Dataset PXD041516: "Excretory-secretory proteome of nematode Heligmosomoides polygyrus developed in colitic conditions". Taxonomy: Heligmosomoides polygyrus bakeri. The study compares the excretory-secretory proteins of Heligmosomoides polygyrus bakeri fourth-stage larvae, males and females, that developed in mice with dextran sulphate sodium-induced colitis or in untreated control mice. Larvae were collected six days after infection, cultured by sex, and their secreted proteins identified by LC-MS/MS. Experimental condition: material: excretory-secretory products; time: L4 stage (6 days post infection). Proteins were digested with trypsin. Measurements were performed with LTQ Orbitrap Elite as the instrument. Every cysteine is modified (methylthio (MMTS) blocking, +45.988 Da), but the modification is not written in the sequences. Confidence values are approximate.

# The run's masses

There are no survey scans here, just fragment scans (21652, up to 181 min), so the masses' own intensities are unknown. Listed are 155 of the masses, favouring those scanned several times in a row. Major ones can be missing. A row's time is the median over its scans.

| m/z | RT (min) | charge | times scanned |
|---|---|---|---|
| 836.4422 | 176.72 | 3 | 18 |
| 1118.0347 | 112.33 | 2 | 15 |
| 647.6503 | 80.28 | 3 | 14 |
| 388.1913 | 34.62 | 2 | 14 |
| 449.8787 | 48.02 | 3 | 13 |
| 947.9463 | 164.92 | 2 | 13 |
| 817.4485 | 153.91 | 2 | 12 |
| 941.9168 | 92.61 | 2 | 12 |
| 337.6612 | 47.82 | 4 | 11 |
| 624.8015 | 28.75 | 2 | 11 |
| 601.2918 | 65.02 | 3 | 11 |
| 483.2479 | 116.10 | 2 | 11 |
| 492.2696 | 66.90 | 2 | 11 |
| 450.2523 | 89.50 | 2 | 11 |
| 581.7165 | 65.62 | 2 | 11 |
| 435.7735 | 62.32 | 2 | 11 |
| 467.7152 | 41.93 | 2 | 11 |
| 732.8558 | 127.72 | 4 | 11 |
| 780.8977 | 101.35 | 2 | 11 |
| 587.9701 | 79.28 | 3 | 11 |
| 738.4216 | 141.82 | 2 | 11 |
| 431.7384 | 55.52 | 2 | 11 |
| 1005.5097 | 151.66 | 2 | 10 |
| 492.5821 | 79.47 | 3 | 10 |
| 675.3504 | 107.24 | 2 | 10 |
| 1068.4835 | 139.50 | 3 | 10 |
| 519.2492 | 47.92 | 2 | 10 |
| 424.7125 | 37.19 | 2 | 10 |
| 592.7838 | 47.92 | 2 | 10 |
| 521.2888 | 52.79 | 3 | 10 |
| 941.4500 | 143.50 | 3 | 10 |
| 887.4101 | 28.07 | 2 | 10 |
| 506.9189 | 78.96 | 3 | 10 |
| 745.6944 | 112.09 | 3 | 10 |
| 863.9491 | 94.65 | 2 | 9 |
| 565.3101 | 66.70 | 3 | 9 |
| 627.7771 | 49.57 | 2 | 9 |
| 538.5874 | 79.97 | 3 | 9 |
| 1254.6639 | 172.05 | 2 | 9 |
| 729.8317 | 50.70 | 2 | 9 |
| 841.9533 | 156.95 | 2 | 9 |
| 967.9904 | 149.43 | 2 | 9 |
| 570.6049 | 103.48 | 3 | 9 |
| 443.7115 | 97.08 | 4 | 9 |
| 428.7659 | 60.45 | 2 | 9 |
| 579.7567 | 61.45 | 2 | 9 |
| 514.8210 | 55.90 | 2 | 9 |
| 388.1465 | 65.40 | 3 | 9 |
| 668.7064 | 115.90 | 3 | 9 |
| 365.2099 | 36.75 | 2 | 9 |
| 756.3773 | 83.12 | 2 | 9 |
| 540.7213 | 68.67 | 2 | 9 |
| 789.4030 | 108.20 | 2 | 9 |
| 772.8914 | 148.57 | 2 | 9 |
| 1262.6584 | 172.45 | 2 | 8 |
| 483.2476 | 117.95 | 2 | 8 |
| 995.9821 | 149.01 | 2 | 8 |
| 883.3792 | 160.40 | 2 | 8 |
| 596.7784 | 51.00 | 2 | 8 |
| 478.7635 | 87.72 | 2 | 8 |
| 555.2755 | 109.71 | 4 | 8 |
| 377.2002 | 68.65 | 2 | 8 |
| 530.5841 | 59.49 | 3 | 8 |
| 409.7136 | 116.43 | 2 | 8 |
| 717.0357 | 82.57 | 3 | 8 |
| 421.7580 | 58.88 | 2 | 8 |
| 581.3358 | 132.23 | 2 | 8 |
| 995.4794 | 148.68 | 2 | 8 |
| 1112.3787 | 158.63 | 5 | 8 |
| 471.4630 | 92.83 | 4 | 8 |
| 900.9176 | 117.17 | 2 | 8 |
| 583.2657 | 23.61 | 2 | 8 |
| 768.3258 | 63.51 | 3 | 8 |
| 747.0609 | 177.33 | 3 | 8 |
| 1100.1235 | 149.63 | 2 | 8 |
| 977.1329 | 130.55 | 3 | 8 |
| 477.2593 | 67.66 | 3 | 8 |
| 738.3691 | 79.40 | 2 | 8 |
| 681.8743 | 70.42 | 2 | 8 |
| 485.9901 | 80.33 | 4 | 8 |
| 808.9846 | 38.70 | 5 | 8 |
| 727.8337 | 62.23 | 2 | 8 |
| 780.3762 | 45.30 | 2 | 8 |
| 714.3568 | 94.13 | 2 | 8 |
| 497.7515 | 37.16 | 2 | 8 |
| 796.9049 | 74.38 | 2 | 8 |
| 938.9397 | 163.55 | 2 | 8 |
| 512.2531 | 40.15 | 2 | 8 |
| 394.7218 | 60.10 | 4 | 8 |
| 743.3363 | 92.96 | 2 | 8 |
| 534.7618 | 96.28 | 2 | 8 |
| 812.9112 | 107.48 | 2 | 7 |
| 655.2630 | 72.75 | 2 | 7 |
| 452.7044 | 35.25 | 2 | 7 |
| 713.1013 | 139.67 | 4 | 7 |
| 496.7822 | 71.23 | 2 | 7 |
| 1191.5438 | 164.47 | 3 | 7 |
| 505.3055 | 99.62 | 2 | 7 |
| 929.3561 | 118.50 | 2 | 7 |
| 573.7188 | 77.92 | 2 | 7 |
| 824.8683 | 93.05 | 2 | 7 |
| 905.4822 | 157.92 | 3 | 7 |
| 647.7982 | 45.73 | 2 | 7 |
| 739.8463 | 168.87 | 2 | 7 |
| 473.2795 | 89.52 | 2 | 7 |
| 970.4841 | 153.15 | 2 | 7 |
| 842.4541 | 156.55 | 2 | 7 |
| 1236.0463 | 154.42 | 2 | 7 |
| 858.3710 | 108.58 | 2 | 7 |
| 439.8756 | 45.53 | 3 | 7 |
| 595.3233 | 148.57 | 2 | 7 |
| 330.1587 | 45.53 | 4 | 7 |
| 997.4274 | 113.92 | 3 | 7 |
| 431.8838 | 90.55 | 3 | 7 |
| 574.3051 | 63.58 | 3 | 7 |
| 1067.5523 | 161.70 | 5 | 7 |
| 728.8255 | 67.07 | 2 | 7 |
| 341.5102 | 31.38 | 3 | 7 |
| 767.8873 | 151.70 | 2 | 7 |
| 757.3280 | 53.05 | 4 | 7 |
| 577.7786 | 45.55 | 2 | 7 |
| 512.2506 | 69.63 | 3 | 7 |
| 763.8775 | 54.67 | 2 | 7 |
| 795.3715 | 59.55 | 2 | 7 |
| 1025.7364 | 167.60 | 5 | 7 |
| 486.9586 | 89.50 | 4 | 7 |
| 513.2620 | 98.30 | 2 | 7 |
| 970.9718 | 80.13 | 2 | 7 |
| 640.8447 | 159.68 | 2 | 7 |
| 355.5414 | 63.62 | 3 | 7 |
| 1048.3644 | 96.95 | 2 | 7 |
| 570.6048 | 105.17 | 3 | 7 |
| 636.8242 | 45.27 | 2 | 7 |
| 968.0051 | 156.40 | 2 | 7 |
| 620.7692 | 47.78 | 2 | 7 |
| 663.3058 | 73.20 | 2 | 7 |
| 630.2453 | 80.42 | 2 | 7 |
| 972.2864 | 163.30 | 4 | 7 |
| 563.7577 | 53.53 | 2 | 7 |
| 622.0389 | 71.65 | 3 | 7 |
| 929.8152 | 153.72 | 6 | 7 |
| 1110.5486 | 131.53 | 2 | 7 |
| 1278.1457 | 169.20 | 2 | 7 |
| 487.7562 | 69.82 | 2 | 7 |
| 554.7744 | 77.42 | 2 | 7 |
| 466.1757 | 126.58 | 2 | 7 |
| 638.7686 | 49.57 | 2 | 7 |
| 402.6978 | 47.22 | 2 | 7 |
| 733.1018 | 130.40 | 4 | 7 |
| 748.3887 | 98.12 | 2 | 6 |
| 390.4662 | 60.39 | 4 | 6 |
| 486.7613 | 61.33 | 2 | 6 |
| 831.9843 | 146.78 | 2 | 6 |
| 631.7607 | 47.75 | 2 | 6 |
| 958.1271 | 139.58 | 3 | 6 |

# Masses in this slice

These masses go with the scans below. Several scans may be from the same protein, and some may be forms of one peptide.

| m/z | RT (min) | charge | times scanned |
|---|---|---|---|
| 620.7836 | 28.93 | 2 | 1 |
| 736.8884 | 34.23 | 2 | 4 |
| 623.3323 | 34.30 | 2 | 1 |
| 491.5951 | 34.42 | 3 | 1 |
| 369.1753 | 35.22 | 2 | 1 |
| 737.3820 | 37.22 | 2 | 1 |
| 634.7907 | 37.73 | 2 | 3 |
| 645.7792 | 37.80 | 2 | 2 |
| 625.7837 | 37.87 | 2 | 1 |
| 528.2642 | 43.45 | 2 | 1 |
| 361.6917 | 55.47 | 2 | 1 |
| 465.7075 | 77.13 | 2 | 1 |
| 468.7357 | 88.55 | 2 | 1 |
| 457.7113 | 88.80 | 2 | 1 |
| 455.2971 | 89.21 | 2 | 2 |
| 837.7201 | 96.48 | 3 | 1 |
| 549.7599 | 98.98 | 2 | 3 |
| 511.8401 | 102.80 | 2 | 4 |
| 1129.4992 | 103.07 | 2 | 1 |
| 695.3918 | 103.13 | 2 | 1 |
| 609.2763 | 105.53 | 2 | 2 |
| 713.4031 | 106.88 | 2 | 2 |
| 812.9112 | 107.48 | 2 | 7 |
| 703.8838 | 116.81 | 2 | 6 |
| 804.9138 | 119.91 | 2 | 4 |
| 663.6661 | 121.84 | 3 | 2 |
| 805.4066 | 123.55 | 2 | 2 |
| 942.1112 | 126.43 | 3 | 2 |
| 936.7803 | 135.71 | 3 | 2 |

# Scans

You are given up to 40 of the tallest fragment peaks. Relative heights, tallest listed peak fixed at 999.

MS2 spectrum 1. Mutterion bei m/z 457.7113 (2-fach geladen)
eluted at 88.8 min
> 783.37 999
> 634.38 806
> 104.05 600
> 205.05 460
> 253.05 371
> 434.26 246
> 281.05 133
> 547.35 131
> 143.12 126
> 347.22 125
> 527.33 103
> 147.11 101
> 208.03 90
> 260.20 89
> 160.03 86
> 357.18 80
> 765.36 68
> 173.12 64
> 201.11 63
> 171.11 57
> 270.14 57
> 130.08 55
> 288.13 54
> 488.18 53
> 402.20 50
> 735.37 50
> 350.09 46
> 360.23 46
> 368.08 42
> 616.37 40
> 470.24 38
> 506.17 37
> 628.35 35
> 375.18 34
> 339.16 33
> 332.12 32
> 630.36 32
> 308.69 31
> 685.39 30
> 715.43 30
Interpreted peaks:
  147.11 y1
  260.20 y2
  347.22 y3
  434.26 y4
  547.35 y5
  634.38 y6
  783.37 y7
  281.05 b2
  368.08 b3
  616.37 y6-H2O
  308.69 y6-H2O++
  765.36 y7-H2O
  253.05 a2
  104.05 M immonium
Call: MCSLSSLK, probability 80% / MCSISSLK, probability 20%
I/L variants: identical fragment masses.

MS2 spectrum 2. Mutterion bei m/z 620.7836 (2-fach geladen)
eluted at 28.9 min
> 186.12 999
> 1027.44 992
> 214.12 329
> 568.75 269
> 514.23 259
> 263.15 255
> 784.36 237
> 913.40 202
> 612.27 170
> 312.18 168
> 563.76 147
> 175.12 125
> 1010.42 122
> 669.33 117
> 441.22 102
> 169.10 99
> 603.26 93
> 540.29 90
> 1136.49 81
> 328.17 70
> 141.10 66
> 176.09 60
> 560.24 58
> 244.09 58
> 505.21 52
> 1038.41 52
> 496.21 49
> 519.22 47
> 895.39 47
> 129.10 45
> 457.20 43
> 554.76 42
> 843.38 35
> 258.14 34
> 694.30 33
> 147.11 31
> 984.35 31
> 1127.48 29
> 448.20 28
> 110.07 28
Interpreted peaks:
  175.12 y1
  312.18 y2
  441.22 y3
  540.29 y4
  669.33 y5
  784.36 y6
  913.40 y7
  1027.44 y8
  514.23 y8++
  563.76 y9++
  214.12 b2
  328.17 b3
  457.20 b4
  895.39 y7-H2O
  448.20 y7-H2O++
  1010.42 y8-NH3
  505.21 y8-H2O++
  554.76 y9-H2O++
  186.12 a2
  612.27 parent-NH3++
  244.09 internal-NE
  110.07 H immonium
Call: NVNEDEVQ[Deamidated]HR, probability 99%

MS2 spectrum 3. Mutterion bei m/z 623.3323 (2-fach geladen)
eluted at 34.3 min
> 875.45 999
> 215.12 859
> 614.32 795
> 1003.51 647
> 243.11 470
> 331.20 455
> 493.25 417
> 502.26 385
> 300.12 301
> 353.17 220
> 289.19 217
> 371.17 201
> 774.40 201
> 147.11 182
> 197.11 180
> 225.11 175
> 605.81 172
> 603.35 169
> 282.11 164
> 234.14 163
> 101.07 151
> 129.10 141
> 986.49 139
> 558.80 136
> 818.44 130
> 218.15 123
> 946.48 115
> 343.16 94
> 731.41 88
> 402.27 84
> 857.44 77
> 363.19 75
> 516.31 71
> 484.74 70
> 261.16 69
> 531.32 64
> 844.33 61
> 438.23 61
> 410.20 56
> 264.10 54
Interpreted peaks:
  147.11 y1
  234.14 y2
  331.20 y3
  516.31 y5
  603.35 y6
  731.41 y7
  818.44 y8
  875.45 y9
  438.23 y9++
  1003.51 y10
  502.26 y10++
  558.80 y11++
  857.44 y9-H2O
  986.49 y10-NH3
  493.25 y10-H2O++
  410.20 b4-H2O
  614.32 parent-H2O++
  101.07 Q immonium
Call: ELQGSQSGKPSK, probability 90%

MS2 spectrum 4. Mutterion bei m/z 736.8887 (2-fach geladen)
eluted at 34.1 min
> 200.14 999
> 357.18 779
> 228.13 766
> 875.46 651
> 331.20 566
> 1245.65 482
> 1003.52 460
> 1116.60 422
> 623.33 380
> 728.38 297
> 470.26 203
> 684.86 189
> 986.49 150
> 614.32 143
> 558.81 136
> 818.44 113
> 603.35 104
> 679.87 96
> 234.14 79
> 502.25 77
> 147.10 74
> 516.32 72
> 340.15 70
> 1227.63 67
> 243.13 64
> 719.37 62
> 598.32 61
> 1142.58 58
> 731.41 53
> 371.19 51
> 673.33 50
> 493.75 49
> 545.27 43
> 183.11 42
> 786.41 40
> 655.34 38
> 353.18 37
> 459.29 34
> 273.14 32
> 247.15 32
Against scan 3, this peptide measures about 227.11 Da heavier. Shared peaks include that scan's y3, y5, y6, y7, y8, y9, y10 and y11++.
Interpreted peaks:
  331.20 y3
  459.29 y4
  516.32 y5
  603.35 y6
  731.41 y7
  818.44 y8
  875.46 y9
  1003.52 y10
  1116.60 y11
  558.81 y11++
  1245.65 y12
  623.33 y12++
  679.87 y13++
  228.13 b2
  357.18 b3
  470.26 b4
  598.32 b5
  655.34 b6
  1142.58 b11
  986.49 y10-NH3
  493.75 y10-NH3++
  1227.63 y12-H2O
  614.32 y12-H2O++
  340.15 b3-NH3
  200.14 a2
  728.38 parent-NH3++
  353.18 internal-ELQ-H2O
  371.19 internal-ELQ
Call: NIELQGSQSGKPSK, probability 99%

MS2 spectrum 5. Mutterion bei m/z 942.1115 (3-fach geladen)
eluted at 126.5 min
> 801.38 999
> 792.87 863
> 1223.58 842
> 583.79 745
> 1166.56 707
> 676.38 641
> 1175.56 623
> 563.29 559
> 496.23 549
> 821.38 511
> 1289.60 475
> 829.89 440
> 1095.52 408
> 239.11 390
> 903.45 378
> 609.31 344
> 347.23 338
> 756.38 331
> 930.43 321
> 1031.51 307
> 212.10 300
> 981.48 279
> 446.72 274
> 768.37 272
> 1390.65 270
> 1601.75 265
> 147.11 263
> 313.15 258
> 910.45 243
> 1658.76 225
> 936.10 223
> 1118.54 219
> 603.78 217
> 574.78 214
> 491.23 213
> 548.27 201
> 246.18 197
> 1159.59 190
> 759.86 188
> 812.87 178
Interpreted peaks:
  147.11 y1
  246.18 y2
  347.23 y3
  496.23 y4
  609.31 y5
  756.38 y6
  903.45 y7
  1031.51 y8
  1118.54 y9
  1175.56 y10
  1289.60 y11
  1390.65 y12
  1601.75 y14
  801.38 y14++
  1658.76 y15
  829.89 y15++
  239.11 b2
  563.29 b6
  676.38 b7
  910.45 b9
  981.48 b10
  1095.52 b11
  548.27 b11++
  1166.56 b12
  583.79 b12++
  1223.58 b13
  768.37 b16++
  792.87 y14-NH3++
  821.38 y15-NH3++
  446.72 b9-H2O++
  574.78 b12-H2O++
  1159.59 b13-CH4SO
  603.78 b13-NH3++
  759.86 b16-NH3++
  936.10 parent-H2O+++
  212.10 internal-PN
  313.15 internal-PNT
Call: HTGPGILSM[Oxidation]ANAGPNTNGSQFFLCTVK, probability 99%

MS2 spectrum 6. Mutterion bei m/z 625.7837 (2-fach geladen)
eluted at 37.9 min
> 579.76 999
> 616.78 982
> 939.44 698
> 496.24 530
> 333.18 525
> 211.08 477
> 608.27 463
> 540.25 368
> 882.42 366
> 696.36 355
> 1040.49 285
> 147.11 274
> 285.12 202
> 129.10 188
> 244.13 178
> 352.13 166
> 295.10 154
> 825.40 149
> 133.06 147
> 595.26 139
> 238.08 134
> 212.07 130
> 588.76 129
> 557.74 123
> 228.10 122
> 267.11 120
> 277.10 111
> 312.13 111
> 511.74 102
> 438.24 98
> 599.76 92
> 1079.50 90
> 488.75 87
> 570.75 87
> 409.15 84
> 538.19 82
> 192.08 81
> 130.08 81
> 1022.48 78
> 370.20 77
Interpreted peaks:
  147.11 y1
  333.18 y3
  496.24 y4
  696.36 y6
  825.40 y7
  882.42 y8
  939.44 y9
  1022.48 y10
  511.74 y10++
  1079.50 y11
  540.25 y11++
  312.13 b4
  129.10 y1-H2O
  588.76 y12-NH3++
  211.08 b3-H2O
  212.07 b3-NH3
  295.10 b4-NH3
  352.13 b5-NH3
  409.15 b6-NH3
  538.19 b7-NH3
  616.78 parent-H2O++
Call: GNGT[Dehydrated]GGESIYGEK, probability 60% / another sequence or form, probability 40%

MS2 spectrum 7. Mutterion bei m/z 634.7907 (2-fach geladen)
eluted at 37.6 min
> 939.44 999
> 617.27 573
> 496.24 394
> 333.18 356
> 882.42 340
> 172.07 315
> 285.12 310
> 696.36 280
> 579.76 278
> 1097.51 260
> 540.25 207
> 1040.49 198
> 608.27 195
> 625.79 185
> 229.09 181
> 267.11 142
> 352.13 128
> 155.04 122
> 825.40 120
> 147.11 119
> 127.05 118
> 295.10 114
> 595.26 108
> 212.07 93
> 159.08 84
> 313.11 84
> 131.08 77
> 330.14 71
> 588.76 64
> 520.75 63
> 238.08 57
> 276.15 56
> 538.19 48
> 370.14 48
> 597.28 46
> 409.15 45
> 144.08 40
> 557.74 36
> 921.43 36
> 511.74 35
Interpreted peaks:
  147.11 y1
  276.15 y2
  333.18 y3
  496.24 y4
  696.36 y6
  825.40 y7
  882.42 y8
  939.44 y9
  1040.49 y10
  520.75 y10++
  1097.51 y11
  172.07 b2
  229.09 b3
  330.14 b4
  921.43 y9-H2O
  511.74 y10-H2O++
  540.25 y11-H2O++
  597.28 y12-H2O++
  155.04 b2-NH3
  212.07 b3-NH3
  370.14 b5-NH3
  144.08 a2
  625.79 parent-H2O++
  131.08 internal-GT-CO
  159.08 internal-GT
Call: GNGTGGESIYGEK, probability 99%

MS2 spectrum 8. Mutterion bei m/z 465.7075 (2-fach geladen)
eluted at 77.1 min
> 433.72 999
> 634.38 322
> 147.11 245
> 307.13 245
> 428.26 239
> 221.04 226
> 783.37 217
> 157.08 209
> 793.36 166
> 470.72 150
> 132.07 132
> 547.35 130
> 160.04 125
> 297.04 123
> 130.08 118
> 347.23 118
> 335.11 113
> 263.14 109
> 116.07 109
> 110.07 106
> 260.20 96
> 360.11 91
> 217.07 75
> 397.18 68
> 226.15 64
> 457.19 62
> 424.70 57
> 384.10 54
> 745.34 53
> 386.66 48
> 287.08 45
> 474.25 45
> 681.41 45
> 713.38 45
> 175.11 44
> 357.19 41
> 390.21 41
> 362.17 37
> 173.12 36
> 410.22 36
Interpreted peaks:
  147.11 y1
  260.20 y2
  347.23 y3
  547.35 y5
  634.38 y6
  783.37 y7
  297.04 b2
Call: M[Oxidation]CSLSSLK, probability 80% / M[Oxidation]CSISSLK, probability 20%
I/L variants: identical fragment masses.

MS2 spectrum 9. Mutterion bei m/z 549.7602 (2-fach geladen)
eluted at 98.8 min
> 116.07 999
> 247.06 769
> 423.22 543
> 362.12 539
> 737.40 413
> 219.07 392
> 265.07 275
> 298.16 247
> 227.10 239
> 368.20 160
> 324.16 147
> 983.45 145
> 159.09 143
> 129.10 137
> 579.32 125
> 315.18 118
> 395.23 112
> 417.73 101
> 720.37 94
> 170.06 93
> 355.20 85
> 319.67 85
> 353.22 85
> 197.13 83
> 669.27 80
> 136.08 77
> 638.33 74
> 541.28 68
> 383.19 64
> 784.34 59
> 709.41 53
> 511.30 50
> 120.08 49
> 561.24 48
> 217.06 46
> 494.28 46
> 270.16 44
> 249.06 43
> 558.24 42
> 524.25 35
Interpreted peaks:
  116.07 y1
  362.12 y3
  558.24 y5
  784.34 y7
  315.18 b2
  541.28 b4
  638.33 b5
  319.67 b5++
  737.40 b6
  417.73 b7++
  983.45 b8
  247.06 y2-H2O
  669.27 y6-H2O
  298.16 b2-NH3
  524.25 b4-NH3
  720.37 b6-NH3
  709.41 a6
  197.13 internal-PV
  227.10 internal-PE
  324.16 internal-PEP
  423.22 internal-PEPV
  159.09 W immonium
Call: WKPEPVPCP, probability 99%

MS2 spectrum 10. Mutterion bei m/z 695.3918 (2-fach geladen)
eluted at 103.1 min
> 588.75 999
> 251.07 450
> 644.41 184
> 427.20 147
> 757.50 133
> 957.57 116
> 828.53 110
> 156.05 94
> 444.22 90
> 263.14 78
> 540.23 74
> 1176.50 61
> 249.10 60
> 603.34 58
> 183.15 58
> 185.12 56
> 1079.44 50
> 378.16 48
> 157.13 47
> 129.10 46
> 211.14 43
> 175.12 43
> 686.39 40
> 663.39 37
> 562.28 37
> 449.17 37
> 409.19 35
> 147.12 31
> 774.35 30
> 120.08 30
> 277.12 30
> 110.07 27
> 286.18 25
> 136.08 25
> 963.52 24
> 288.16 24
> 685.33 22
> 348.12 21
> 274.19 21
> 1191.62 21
Interpreted peaks:
  274.19 y2
  644.41 y6
  757.50 y7
  828.53 y8
  957.57 y9
  603.34 y11++
  286.18 b3
  157.13 a2
  663.39 parent-CH4SO++
  686.39 parent-H2O++
  449.17 internal-TM[Oxidation]EA
Call: ALTM[Oxidation]EALGSIIVR, probability 99%

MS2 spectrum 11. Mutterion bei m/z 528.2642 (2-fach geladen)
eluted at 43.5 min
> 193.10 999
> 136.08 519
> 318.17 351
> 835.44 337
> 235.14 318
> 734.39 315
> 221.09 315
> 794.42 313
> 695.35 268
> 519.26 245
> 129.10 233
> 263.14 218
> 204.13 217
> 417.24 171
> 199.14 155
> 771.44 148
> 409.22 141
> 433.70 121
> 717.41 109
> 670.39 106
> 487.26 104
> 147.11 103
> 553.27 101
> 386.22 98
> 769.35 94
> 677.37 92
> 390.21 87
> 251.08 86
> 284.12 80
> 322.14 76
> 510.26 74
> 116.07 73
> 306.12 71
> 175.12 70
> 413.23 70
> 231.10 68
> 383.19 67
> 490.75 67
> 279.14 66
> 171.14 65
Interpreted peaks:
  147.11 y1
  204.13 y2
  318.17 y3
  417.24 y4
  677.37 y6
  734.39 y7
  835.44 y8
  221.09 b2
  322.14 b3
  129.10 y1-H2O
  670.39 y7-CH4SO
  771.44 y8-CH4SO
  409.22 y8-H2O++
  490.75 y9-H2O++
  193.10 a2
  519.26 parent-H2O++
  136.08 Y immonium
Call: GYTGM[Oxidation]LVNGK, probability 99%

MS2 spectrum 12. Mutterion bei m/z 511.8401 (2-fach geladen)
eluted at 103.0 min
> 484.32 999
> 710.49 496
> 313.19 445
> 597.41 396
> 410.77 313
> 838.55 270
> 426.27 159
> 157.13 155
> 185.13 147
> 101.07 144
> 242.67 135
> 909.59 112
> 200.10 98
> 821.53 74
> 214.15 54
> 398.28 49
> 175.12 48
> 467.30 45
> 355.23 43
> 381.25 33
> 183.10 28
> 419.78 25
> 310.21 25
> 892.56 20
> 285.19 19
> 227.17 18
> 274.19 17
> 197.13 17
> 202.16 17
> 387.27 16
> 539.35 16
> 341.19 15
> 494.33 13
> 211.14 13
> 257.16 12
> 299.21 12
Interpreted peaks:
  175.12 y1
  274.19 y2
  387.27 y3
  484.32 y4
  242.67 y4++
  597.41 y5
  299.21 y5++
  710.49 y6
  838.55 y7
  419.78 y7++
  909.59 y8
  185.13 b2
  313.19 b3
  426.27 b4
  539.35 b5
  257.16 y2-NH3
  467.30 y4-NH3
  821.53 y7-NH3
  892.56 y8-NH3
  157.13 a2
  285.19 a3
  398.28 a4
  200.10 internal-AQ
  211.14 internal-IP
  227.17 internal-LI
  310.21 internal-PIV
  355.23 internal-QLI
  101.07 Q immonium
Call: LAQLIPIVR, probability 99%

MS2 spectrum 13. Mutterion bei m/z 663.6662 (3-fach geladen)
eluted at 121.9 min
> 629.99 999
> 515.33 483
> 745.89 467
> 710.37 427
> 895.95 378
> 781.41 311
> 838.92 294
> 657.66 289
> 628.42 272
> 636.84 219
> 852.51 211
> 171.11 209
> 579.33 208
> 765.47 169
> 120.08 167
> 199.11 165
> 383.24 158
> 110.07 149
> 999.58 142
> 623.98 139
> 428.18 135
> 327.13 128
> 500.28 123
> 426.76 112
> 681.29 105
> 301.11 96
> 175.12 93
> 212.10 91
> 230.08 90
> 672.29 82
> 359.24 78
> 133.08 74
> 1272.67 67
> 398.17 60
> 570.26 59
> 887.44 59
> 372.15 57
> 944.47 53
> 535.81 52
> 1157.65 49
Interpreted peaks:
  359.24 y3
  515.33 y5
  628.42 y6
  765.47 y7
  383.24 y7++
  852.51 y8
  426.76 y8++
  999.58 y9
  535.81 y10++
  1157.65 y11
  579.33 y11++
  1272.67 y12
  636.84 y12++
  710.37 y13++
  745.89 y14++
  781.41 y15++
  838.92 y16++
  895.95 y17++
  944.47 y18++
  629.99 y18+++
  199.11 b2
  428.18 b4
  570.26 b6
  681.29 b13++
  887.44 y17-NH3++
  672.29 b13-H2O++
  171.11 a2
  657.66 parent-H2O+++
  212.10 internal-PN
  230.08 internal-ND
  301.11 internal-NDA
  327.13 internal-PND
  372.15 internal-NDAA
  398.17 internal-PNDA
  110.07 H immonium
  120.08 F immonium
Call: TPNDAAFDSAFSHIGVALR, probability 99%

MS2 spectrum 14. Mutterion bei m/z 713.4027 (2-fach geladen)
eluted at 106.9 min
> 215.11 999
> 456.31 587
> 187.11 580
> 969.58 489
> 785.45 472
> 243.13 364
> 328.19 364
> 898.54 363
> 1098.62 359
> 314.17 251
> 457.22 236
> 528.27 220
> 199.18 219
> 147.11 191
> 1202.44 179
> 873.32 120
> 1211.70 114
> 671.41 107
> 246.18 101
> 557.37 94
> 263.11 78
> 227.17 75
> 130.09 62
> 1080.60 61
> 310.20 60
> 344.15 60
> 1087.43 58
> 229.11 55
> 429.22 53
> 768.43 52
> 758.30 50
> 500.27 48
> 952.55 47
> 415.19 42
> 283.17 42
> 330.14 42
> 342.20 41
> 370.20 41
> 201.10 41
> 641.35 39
Interpreted peaks:
  147.11 y1
  246.18 y2
  557.37 y5
  671.41 y6
  785.45 y7
  898.54 y8
  969.58 y9
  1098.62 y10
  1211.70 y11
  328.19 b3
  528.27 b5
  641.35 b6
  130.09 y1-NH3
  768.43 y7-NH3
  952.55 y9-NH3
  1080.60 y10-H2O
  187.11 a2
  500.27 a5
  243.13 internal-LE
  314.17 internal-LEA
  330.14 internal-NNT
  342.20 internal-VLE
Call: DVLEAINNTPLVK, probability 99%

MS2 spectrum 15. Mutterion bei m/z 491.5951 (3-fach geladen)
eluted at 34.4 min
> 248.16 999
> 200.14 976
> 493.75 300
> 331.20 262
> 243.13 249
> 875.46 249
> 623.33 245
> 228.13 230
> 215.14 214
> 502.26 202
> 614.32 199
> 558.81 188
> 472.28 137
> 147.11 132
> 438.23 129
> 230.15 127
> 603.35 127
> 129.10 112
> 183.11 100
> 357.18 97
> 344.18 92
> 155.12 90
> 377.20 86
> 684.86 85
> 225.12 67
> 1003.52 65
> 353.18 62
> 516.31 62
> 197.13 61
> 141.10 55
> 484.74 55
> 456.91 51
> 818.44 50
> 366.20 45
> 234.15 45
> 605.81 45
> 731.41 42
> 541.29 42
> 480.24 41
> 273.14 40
The same neutral mass as scan 4, at another charge and at about the same time. Shared peaks include scan 4's y5, y6, y7, y8, y9, y10, y11++ and y12++.
Interpreted peaks:
  147.11 y1
  234.15 y2
  331.20 y3
  230.15 y4++
  516.31 y5
  603.35 y6
  731.41 y7
  818.44 y8
  875.46 y9
  438.23 y9++
  1003.52 y10
  502.26 y10++
  558.81 y11++
  623.33 y12++
  228.13 b2
  357.18 b3
  493.75 y10-NH3++
  614.32 y12-H2O++
  200.14 a2
  215.14 internal-IE-CO
  225.12 internal-IE-H2O
  243.13 internal-IE
Call: NIELQGSQSGKPSK, probability 99%

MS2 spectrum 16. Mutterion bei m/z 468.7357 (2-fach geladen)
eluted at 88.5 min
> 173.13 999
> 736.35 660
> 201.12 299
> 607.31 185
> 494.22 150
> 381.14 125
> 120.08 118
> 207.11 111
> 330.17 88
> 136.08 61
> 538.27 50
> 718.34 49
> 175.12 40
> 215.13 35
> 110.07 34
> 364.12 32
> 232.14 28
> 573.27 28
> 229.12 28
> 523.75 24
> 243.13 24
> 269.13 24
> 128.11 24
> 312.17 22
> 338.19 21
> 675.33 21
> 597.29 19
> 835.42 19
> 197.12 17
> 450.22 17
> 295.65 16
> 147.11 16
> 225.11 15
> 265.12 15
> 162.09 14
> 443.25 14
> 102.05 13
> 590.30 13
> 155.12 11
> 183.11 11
Interpreted peaks:
  175.12 y1
  232.14 y2
  381.14 y3
  494.22 y4
  607.31 y5
  736.35 y6
  835.42 y7
  201.12 b2
  330.17 b3
  443.25 b4
  364.12 y3-NH3
  718.34 y6-H2O
  183.11 b2-H2O
  173.13 a2
  229.12 internal-VE
  243.13 internal-EL
  102.05 E immonium
Call: TVELICGR, probability 99%

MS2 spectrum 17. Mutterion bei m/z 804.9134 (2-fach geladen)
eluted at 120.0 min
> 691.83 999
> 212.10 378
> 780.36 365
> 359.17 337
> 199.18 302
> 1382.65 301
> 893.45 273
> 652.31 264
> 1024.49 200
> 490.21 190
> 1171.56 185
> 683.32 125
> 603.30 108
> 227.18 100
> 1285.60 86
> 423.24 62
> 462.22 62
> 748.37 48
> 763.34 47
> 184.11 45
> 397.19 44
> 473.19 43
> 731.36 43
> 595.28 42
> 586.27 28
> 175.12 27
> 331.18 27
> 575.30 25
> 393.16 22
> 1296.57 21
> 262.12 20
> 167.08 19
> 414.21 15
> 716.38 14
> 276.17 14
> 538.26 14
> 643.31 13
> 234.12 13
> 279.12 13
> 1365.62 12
Interpreted peaks:
  175.12 y1
  276.17 y2
  423.24 y3
  538.26 y4
  595.28 y5
  652.31 y6
  780.36 y7
  893.45 y8
  1024.49 y9
  1171.56 y10
  1285.60 y11
  643.31 y11++
  1382.65 y12
  691.83 y12++
  748.37 y13++
  227.18 b2
  716.38 b6
  763.34 y7-NH3
  1365.62 y12-NH3
  683.32 y12-NH3++
  199.18 a2
  184.11 internal-PN-CO
  212.10 internal-PN
  234.12 internal-NF-CO
  262.12 internal-NF
  279.12 internal-FM
  359.17 internal-PNF
  490.21 internal-PNFM
  603.30 internal-PNFMI
  731.36 internal-PNFMIQ
Call: IIPNFMIQGGDFTR, probability 99%

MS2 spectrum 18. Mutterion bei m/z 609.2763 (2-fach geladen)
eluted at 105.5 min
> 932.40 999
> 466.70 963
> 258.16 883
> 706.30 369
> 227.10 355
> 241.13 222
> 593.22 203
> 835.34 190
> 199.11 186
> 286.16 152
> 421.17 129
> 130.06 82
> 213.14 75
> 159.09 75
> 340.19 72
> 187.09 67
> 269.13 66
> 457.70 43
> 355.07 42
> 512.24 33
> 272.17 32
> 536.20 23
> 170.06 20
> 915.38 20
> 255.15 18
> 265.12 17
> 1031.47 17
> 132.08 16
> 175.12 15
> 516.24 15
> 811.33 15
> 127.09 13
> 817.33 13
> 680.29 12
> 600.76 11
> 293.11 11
Interpreted peaks:
  175.12 y1
  272.17 y2
  421.17 y3
  536.20 y4
  593.22 y5
  706.30 y6
  835.34 y7
  932.40 y8
  466.70 y8++
  1031.47 y9
  516.24 y9++
  286.16 b2
  255.15 y2-NH3
  817.33 y7-H2O
  915.38 y8-NH3
  457.70 y8-H2O++
  258.16 a2
  600.76 parent-NH3++
  199.11 internal-PE-CO
  227.10 internal-PE
  340.19 internal-PEL
  512.24 internal-PELGD
  159.09 W immonium
Call: WVPELGDCPR, probability 99%

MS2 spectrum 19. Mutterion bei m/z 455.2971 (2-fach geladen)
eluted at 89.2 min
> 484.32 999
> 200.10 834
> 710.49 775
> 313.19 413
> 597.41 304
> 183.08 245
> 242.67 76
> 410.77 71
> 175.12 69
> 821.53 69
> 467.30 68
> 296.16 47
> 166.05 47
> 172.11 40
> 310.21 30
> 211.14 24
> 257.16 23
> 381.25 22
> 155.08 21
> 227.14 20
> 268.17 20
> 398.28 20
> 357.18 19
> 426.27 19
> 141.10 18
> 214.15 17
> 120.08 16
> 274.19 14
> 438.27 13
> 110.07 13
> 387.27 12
Compared with scan 12, the neutral mass is about 113.09 Da lighter. The peaks in common include scan 12's y1, y2, y3, y4, y4++, y5 and y6. Shifted by that mass: scan 12's b3 to 200.10 (b2 here), b4 to 313.19 (b3 here).
Interpreted peaks:
  175.12 y1
  274.19 y2
  387.27 y3
  484.32 y4
  242.67 y4++
  597.41 y5
  710.49 y6
  200.10 b2
  313.19 b3
  257.16 y2-NH3
  467.30 y4-NH3
  821.53 y7-NH3
  296.16 b3-NH3
  172.11 a2
  211.14 internal-IP
Call: AQLIPIVR, probability 99%

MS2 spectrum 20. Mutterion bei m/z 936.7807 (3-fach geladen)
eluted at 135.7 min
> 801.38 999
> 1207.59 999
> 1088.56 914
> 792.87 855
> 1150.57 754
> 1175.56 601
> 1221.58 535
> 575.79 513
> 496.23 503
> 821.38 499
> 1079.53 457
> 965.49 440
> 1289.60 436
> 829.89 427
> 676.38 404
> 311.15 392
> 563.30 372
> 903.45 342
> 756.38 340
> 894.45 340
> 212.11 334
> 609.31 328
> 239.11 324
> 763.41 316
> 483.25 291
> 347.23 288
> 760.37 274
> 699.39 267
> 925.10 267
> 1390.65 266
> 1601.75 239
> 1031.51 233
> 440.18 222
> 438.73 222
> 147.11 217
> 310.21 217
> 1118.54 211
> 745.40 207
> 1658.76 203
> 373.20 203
Against scan 5, the neutral mass is about 15.99 Da lighter. Recurring here: that scan's y9, y10, y11, y12, y14, y14++, y15 and y15++. Shifted by that mass, divided by the ion's charge: scan 5's b9 to 894.45, b10 to 965.49, b11 to 1079.53, b12 to 1150.57, b12++ to 575.79.
Interpreted peaks:
  147.11 y1
  347.23 y3
  496.23 y4
  609.31 y5
  756.38 y6
  903.45 y7
  1031.51 y8
  1118.54 y9
  1175.56 y10
  1289.60 y11
  1390.65 y12
  1601.75 y14
  801.38 y14++
  1658.76 y15
  829.89 y15++
  239.11 b2
  563.30 b6
  676.38 b7
  763.41 b8
  894.45 b9
  965.49 b10
  483.25 b10++
  1079.53 b11
  1150.57 b12
  575.79 b12++
  1207.59 b13
  760.37 b16++
  792.87 y14-NH3++
  821.38 y15-NH3++
  745.40 b8-H2O
  373.20 b8-H2O++
  438.73 b9-H2O++
Call: HTGPGILSMANAGPNTNGSQFFLCTVK, probability 99%

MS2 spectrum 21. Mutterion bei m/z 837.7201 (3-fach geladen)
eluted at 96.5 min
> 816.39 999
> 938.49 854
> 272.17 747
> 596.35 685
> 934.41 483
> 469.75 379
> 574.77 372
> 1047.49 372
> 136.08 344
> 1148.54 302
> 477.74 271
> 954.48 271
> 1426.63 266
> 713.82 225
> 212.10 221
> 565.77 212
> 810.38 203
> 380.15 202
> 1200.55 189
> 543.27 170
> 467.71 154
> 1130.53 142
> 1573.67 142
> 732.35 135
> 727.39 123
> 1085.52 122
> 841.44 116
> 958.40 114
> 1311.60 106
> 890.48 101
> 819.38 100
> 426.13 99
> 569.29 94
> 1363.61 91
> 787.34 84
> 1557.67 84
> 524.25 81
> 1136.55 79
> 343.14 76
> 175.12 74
Interpreted peaks:
  175.12 y1
  272.17 y2
  596.35 y5
  727.39 y6
  841.44 y7
  938.49 y8
  469.75 y8++
  1085.52 y9
  543.27 y9++
  1200.55 y10
  1363.61 y11
  569.29 b5
  732.35 b6
  819.38 b7
  934.41 b8
  467.71 b8++
  1047.49 b9
  524.25 b9++
  1148.54 b10
  574.77 b10++
  1311.60 b11
  1426.63 b12
  713.82 b12++
  1573.67 b13
  787.34 b13++
  958.40 b16++
  1136.55 y10-CH4SO
  1130.53 b10-H2O
  565.77 b10-H2O++
  816.39 parent-CH4SO+++
  212.10 internal-PN
  343.14 internal-PNM
  380.15 internal-TYD
  426.13 internal-YDM[Oxidation]
  136.08 Y immonium
Call: RPSPMYSDITYDM[Oxidation]PNMPNIPR, probability 99%

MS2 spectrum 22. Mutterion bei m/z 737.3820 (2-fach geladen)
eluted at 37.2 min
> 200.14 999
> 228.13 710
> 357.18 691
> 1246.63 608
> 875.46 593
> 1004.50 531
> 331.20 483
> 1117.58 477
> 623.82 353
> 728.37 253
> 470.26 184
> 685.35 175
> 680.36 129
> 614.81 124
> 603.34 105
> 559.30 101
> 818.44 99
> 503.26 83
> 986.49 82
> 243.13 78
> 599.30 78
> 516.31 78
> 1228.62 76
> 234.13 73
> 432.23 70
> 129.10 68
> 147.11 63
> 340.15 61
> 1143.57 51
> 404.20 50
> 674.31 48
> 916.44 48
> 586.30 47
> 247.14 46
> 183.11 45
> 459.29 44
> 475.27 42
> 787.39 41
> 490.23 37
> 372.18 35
Compared with scan 15, this peptide measures about 0.99 Da heavier. Shared peaks include that scan's b2, b3, y1, y3, y6, y8 and y9. Shifted by that mass, divided by the ion's charge: that scan's y10 to 1004.50, y11++ to 559.30, y12++ to 623.82.
Interpreted peaks:
  147.11 y1
  331.20 y3
  459.29 y4
  603.34 y6
  818.44 y8
  875.46 y9
  1004.50 y10
  1117.58 y11
  559.30 y11++
  1246.63 y12
  623.82 y12++
  680.36 y13++
  228.13 b2
  357.18 b3
  470.26 b4
  599.30 b5
  1143.57 b11
  986.49 y10-H2O
  1228.62 y12-H2O
  614.81 y12-H2O++
  340.15 b3-NH3
  200.14 a2
  728.37 parent-H2O++
  243.13 internal-IE
  372.18 internal-ELQ[Deamidated]
Call: NIELQ[Deamidated]GSQSGKPSK, probability 99%

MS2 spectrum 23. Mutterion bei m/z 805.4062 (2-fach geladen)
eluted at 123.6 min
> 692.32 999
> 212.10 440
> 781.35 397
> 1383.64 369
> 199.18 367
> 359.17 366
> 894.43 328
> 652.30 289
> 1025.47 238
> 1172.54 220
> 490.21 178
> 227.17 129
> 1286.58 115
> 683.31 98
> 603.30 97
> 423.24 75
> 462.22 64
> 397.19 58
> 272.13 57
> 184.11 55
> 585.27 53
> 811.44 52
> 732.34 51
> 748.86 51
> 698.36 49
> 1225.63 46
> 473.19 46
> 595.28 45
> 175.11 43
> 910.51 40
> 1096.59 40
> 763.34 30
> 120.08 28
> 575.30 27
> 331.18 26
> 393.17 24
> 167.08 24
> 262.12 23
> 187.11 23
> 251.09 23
Against scan 17, this peptide measures about 0.99 Da heavier. The peaks in common include scan 17's b2, y3, y5 and y6. Moved by the same mass: scan 17's y7 to 781.35, y8 to 894.43, y9 to 1025.47, y10 to 1172.54, y11 to 1286.58.
Interpreted peaks:
  423.24 y3
  595.28 y5
  652.30 y6
  781.35 y7
  894.43 y8
  1025.47 y9
  1172.54 y10
  1286.58 y11
  1383.64 y12
  692.32 y12++
  748.86 y13++
  227.17 b2
  763.34 y7-H2O
  683.31 y12-H2O++
  199.18 a2
  184.11 internal-PN-CO
  212.10 internal-PN
  262.12 internal-NF
  359.17 internal-PNF
  490.21 internal-PNFM
  603.30 internal-PNFMI
  732.34 internal-PNFMIQ[Deamidated]
  120.08 F immonium
Call: IIPNFMIQ[Deamidated]GGDFTR, probability 99%

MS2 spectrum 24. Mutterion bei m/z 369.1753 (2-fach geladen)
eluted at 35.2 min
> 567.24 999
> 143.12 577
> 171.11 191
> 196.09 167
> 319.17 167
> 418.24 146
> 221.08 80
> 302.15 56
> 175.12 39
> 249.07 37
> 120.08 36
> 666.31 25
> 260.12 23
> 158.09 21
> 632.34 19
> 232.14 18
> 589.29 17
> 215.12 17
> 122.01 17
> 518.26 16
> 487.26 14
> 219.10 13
Interpreted peaks:
  175.12 y1
  232.14 y2
  319.17 y3
  418.24 y4
  567.24 y5
  666.31 y6
  171.11 b2
  158.09 y1-NH3
  302.15 y3-NH3
  143.12 a2
  221.08 internal-VC-CO
  249.07 internal-VC
Call: AVCVSGR, probability 99%

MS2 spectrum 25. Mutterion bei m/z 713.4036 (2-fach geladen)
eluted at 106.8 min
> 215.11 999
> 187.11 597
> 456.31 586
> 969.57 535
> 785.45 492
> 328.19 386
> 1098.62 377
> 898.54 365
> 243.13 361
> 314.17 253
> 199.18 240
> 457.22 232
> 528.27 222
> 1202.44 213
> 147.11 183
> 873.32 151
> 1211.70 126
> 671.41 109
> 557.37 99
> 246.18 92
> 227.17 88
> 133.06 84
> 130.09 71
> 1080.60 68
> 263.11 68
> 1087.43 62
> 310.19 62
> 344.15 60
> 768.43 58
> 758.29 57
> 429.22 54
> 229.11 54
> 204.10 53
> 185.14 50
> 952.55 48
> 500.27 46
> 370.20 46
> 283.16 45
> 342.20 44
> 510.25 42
Same precursor as scan 14 and at about the same time. Shared peaks include scan 14's y2, y5, y6, y7, y8, y9, y10 and y11.
Interpreted peaks:
  147.11 y1
  246.18 y2
  557.37 y5
  671.41 y6
  785.45 y7
  898.54 y8
  969.57 y9
  1098.62 y10
  1211.70 y11
  328.19 b3
  457.22 b4
  528.27 b5
  130.09 y1-NH3
  768.43 y7-NH3
  952.55 y9-NH3
  1080.60 y10-H2O
  510.25 b5-H2O
  187.11 a2
  500.27 a5
  243.13 internal-LE
  314.17 internal-LEA
  342.20 internal-VLE
Call: DVLEAINNTPLVK, probability 99%

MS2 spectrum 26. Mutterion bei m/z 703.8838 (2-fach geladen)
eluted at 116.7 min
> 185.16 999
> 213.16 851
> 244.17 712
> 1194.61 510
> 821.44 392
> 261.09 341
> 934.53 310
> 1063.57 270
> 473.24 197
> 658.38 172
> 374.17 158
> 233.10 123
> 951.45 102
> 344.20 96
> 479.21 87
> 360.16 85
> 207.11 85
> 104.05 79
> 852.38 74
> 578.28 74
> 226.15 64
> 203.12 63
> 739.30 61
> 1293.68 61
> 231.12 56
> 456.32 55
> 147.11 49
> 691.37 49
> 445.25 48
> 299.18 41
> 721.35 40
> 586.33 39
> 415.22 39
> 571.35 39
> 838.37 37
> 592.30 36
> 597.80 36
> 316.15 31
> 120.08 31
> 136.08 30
Interpreted peaks:
  147.11 y1
  244.17 y2
  456.32 y4
  571.35 y5
  658.38 y6
  821.44 y7
  934.53 y8
  1063.57 y9
  1194.61 y10
  597.80 y10++
  1293.68 y11
  213.16 b2
  344.20 b3
  473.24 b4
  586.33 b5
  951.45 b8
  226.15 y2-H2O
  185.16 a2
  445.25 a4
  203.12 internal-VM-CO
  231.12 internal-VM
  233.10 internal-ME-CO
  261.09 internal-ME
  316.15 internal-SDI
  360.16 internal-VME
  374.17 internal-MEL
  415.22 internal-SDIV
  479.21 internal-LYSD
  104.05 M immonium
  136.08 Y immonium
Call: IVMELYSDIVPK, probability 99%

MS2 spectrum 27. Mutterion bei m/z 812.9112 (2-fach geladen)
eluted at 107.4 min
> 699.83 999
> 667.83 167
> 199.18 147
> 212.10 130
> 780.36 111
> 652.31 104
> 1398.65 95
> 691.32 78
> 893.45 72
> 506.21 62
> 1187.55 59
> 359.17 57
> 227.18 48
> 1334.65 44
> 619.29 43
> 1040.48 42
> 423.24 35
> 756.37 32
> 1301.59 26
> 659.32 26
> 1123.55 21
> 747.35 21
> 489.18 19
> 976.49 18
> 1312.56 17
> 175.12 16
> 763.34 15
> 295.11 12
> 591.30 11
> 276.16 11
Relative to scan 17, the neutral mass is about 16.00 Da heavier. Recurring here: scan 17's b2, y1, y2, y3, y6, y7 and y8. Shifted by that mass, divided by the ion's charge: scan 17's y9 to 1040.48, y10 to 1187.55, y11 to 1301.59, y12 to 1398.65, y12++ to 699.83.
Interpreted peaks:
  175.12 y1
  276.16 y2
  423.24 y3
  652.31 y6
  780.36 y7
  893.45 y8
  1040.48 y9
  1187.55 y10
  1301.59 y11
  1398.65 y12
  699.83 y12++
  756.37 y13++
  227.18 b2
  763.34 y7-NH3
  976.49 y9-CH4SO
  1123.55 y10-CH4SO
  1334.65 y12-CH4SO
  667.83 y12-CH4SO++
  691.32 y12-NH3++
  199.18 a2
  212.10 internal-PN
  295.11 internal-FM[Oxidation]
  359.17 internal-PNF
  506.21 internal-PNFM[Oxidation]
  619.29 internal-PNFM[Oxidation]I
  747.35 internal-PNFM[Oxidation]IQ
Call: IIPNFM[Oxidation]IQGGDFTR, probability 99%

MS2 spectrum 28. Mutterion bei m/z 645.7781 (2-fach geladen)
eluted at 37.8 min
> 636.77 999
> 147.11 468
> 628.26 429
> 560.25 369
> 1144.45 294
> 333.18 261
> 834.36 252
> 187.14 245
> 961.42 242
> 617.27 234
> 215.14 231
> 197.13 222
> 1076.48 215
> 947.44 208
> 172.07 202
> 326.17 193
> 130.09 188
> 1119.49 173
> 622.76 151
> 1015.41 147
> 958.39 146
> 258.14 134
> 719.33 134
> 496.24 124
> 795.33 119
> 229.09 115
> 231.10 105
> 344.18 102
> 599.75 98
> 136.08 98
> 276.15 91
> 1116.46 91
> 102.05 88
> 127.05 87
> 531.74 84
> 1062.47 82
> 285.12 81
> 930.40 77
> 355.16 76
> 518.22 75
Relative to scan 7, this peptide measures about 21.97 Da heavier. Shared peaks include that scan's b2, b3, y1, y2, y3 and y4. Moved by the same mass, divided by the ion's charge: scan 7's y9 to 961.42, y10 to 1062.47, y10++ to 531.74, y11 to 1119.49.
Interpreted peaks:
  147.11 y1
  276.15 y2
  333.18 y3
  496.24 y4
  961.42 y9
  1062.47 y10
  531.74 y10++
  1119.49 y11
  560.25 y11++
  617.27 y12++
  172.07 b2
  229.09 b3
  795.33 b9
  958.39 b10
  1015.41 b11
  1144.45 b12
  130.09 y1-NH3
  258.14 y2-H2O
  930.40 a10
  1116.46 a12
  636.77 parent-H2O++
  102.05 E immonium
  136.08 Y immonium
Call: GNGTGGESIYGEK with a sodium ion in place of a proton (+21.982 Da) (unlocalised), probability 90%

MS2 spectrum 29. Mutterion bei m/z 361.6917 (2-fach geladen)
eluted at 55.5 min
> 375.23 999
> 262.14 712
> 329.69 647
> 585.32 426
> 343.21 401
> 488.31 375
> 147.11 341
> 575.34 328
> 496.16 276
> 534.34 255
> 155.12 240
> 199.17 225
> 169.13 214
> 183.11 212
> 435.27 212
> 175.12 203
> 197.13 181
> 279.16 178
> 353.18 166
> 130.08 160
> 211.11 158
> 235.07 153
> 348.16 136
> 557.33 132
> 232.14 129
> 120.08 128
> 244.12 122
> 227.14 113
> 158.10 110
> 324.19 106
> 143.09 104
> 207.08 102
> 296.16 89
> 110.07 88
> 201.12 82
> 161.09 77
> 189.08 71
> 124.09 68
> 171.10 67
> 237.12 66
Interpreted peaks: none
Call: no reliable match

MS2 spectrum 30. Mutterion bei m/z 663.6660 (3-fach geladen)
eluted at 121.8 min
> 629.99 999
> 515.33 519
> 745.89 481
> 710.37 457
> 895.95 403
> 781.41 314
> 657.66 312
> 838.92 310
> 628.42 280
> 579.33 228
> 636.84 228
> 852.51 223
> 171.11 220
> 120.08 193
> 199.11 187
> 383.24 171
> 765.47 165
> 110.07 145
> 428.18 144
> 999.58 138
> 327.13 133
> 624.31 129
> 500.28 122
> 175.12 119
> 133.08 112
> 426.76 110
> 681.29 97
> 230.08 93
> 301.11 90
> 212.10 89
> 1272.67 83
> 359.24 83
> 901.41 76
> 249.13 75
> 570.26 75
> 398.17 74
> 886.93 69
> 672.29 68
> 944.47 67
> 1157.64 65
Same precursor as scan 13 and at about the same time. The peaks in common include scan 13's y12++, y13++, y14++, y15++, y16++, y17++, y18++ and y18+++.
Interpreted peaks:
  175.12 y1
  359.24 y3
  515.33 y5
  628.42 y6
  765.47 y7
  383.24 y7++
  852.51 y8
  426.76 y8++
  999.58 y9
  1157.64 y11
  579.33 y11++
  1272.67 y12
  636.84 y12++
  710.37 y13++
  745.89 y14++
  781.41 y15++
  838.92 y16++
  895.95 y17++
  944.47 y18++
  629.99 y18+++
  199.11 b2
  428.18 b4
  681.29 b13++
  886.93 y17-H2O++
  672.29 b13-H2O++
  171.11 a2
  657.66 parent-H2O+++
  212.10 internal-PN
  230.08 internal-ND
  301.11 internal-NDA
  398.17 internal-PNDA
  110.07 H immonium
  120.08 F immonium
Call: TPNDAAFDSAFSHIGVALR, probability 99%

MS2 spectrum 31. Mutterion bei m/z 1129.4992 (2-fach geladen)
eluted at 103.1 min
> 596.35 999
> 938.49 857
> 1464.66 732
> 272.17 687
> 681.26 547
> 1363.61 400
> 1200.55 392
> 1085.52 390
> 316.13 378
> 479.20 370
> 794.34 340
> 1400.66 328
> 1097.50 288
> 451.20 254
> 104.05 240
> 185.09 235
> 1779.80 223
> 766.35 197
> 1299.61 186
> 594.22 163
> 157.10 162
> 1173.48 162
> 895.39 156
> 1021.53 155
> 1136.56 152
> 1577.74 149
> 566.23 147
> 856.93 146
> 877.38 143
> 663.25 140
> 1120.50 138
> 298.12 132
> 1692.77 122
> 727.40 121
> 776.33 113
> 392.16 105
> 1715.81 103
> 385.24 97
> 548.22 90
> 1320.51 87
Compared with scan 21, the neutral mass is about 253.15 Da lighter. Recurring here: scan 21's y2, y5, y6, y8, y9, y10 and y11. Shifted by that mass: scan 21's b5 to 316.13 (b3 here), b6 to 479.20 (b4 here), b7 to 566.23 (b5 here), b8 to 681.26 (b6 here), b9 to 794.34 (b7 here).
Interpreted peaks:
  272.17 y2
  596.35 y5
  727.40 y6
  938.49 y8
  1085.52 y9
  1200.55 y10
  1363.61 y11
  1464.66 y12
  1577.74 y13
  1692.77 y14
  1779.80 y15
  185.09 b2
  316.13 b3
  479.20 b4
  566.23 b5
  681.26 b6
  794.34 b7
  895.39 b8
  1173.48 b10
  1320.51 b11
  1021.53 y9-CH4SO
  1136.56 y10-CH4SO
  1299.61 y11-CH4SO
  1400.66 y12-CH4SO
  1715.81 y15-CH4SO
  298.12 b3-H2O
  548.22 b5-H2O
  663.25 b6-H2O
  776.33 b7-H2O
  877.38 b8-H2O
  157.10 a2
  451.20 a4
  766.35 a7
  1097.50 parent-CH4SO++
  1120.50 parent-H2O++
  392.16 internal-PMY
  594.22 internal-PMYSD
  104.05 M immonium
Call: SPMYSDITYDM[Oxidation]PNMPNIPR, probability 99%

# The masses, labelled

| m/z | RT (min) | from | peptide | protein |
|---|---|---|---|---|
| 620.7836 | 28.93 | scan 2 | NVNEDEVQ[Deamidated]HR | php-1 |
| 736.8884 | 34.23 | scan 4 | NIELQGSQSGKPSK | Peptidyl-prolyl cis-trans isomerase (A0A183FEJ2) |
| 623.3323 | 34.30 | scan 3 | ELQGSQSGKPSK | Peptidyl-prolyl cis-trans isomerase (A0A183FEJ2) |
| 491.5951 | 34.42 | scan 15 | NIELQGSQSGKPSK | Peptidyl-prolyl cis-trans isomerase (A0A183FEJ2) |
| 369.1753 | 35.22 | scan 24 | AVCVSGR | php-1 |
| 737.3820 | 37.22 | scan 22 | NIELQ[Deamidated]GSQSGKPSK | Peptidyl-prolyl cis-trans isomerase (A0A183FEJ2) |
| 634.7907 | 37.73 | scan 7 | GNGTGGESIYGEK | Peptidyl-prolyl cis-trans isomerase (A0A183FEJ2) |
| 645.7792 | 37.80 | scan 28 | GNGTGGESIYGEK with a sodium ion in place of a proton (+21.982 Da) (unlocalised) | Peptidyl-prolyl cis-trans isomerase (A0A183FEJ2) |
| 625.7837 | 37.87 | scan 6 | GNGT[Dehydrated]GGESIYGEK (uncertain) | Peptidyl-prolyl cis-trans isomerase (A0A183FEJ2), if the peptide is right |
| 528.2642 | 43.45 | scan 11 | GYTGM[Oxidation]LVNGK | php-1 |
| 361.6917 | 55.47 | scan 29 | unknown | - |
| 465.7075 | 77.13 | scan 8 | M[Oxidation]CSLSSLK (I or L uncertain) | php-1 |
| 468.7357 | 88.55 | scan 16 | TVELICGR | php-1 |
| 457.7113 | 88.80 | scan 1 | MCSLSSLK (I or L uncertain) | php-1 |
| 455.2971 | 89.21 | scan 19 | AQLIPIVR | php-1 |
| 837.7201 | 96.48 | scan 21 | RPSPMYSDITYDM[Oxidation]PNMPNIPR | php-1 |
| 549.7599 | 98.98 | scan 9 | WKPEPVPCP | php-1 |
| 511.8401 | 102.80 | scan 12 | LAQLIPIVR | php-1 |
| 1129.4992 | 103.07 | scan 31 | SPMYSDITYDM[Oxidation]PNMPNIPR | php-1 |
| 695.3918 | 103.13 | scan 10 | ALTM[Oxidation]EALGSIIVR | cystathionine beta-synthase (A0A3P7YT43) |
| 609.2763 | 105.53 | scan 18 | WVPELGDCPR | php-1 |
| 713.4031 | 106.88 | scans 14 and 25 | DVLEAINNTPLVK | cystathionine beta-synthase (A0A3P7YT43) |
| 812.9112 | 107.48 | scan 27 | IIPNFM[Oxidation]IQGGDFTR | Peptidyl-prolyl cis-trans isomerase (A0A183FEJ2) |
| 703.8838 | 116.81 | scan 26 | IVMELYSDIVPK | Peptidyl-prolyl cis-trans isomerase (A0A183FEJ2) |
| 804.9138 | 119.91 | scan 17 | IIPNFMIQGGDFTR | Peptidyl-prolyl cis-trans isomerase (A0A183FEJ2) |
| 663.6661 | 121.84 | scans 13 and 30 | TPNDAAFDSAFSHIGVALR | cystathionine beta-synthase (A0A3P7YT43) |
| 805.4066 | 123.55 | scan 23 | IIPNFMIQ[Deamidated]GGDFTR | Peptidyl-prolyl cis-trans isomerase (A0A183FEJ2) |
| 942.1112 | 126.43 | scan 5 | HTGPGILSM[Oxidation]ANAGPNTNGSQFFLCTVK | Peptidyl-prolyl cis-trans isomerase (A0A183FEJ2) |
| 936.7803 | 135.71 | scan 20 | HTGPGILSMANAGPNTNGSQFFLCTVK | Peptidyl-prolyl cis-trans isomerase (A0A183FEJ2) |

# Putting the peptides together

- Scans 1, 2, 8, 9, 11, 12, 16, 18, 19, 21, 24 and 31: 11 peptides of PHA domain (php-1, G3C8V5). These scans cover residues 31-40, 50-57, 96-116, 150-174, 197-215 and 244-252 of its 252 residues.
- Scans 3, 4, 5, 7, 15, 17, 20, 22, 23, 26, 27 and 28: 6 peptides of Peptidyl-prolyl cis-trans isomerase (A0A183FEJ2). These scans cover residues 51-62, 94-120, 130-156 and 179-192 of its 202 residues. Scan 6 may belong here too.
- Scans 10, 13, 14, 25 and 30: 3 peptides of cystathionine beta-synthase (HPBE_LOCUS9388, A0A3P7YT43). These scans cover residues 117-129 and 216-247 of its 437 residues.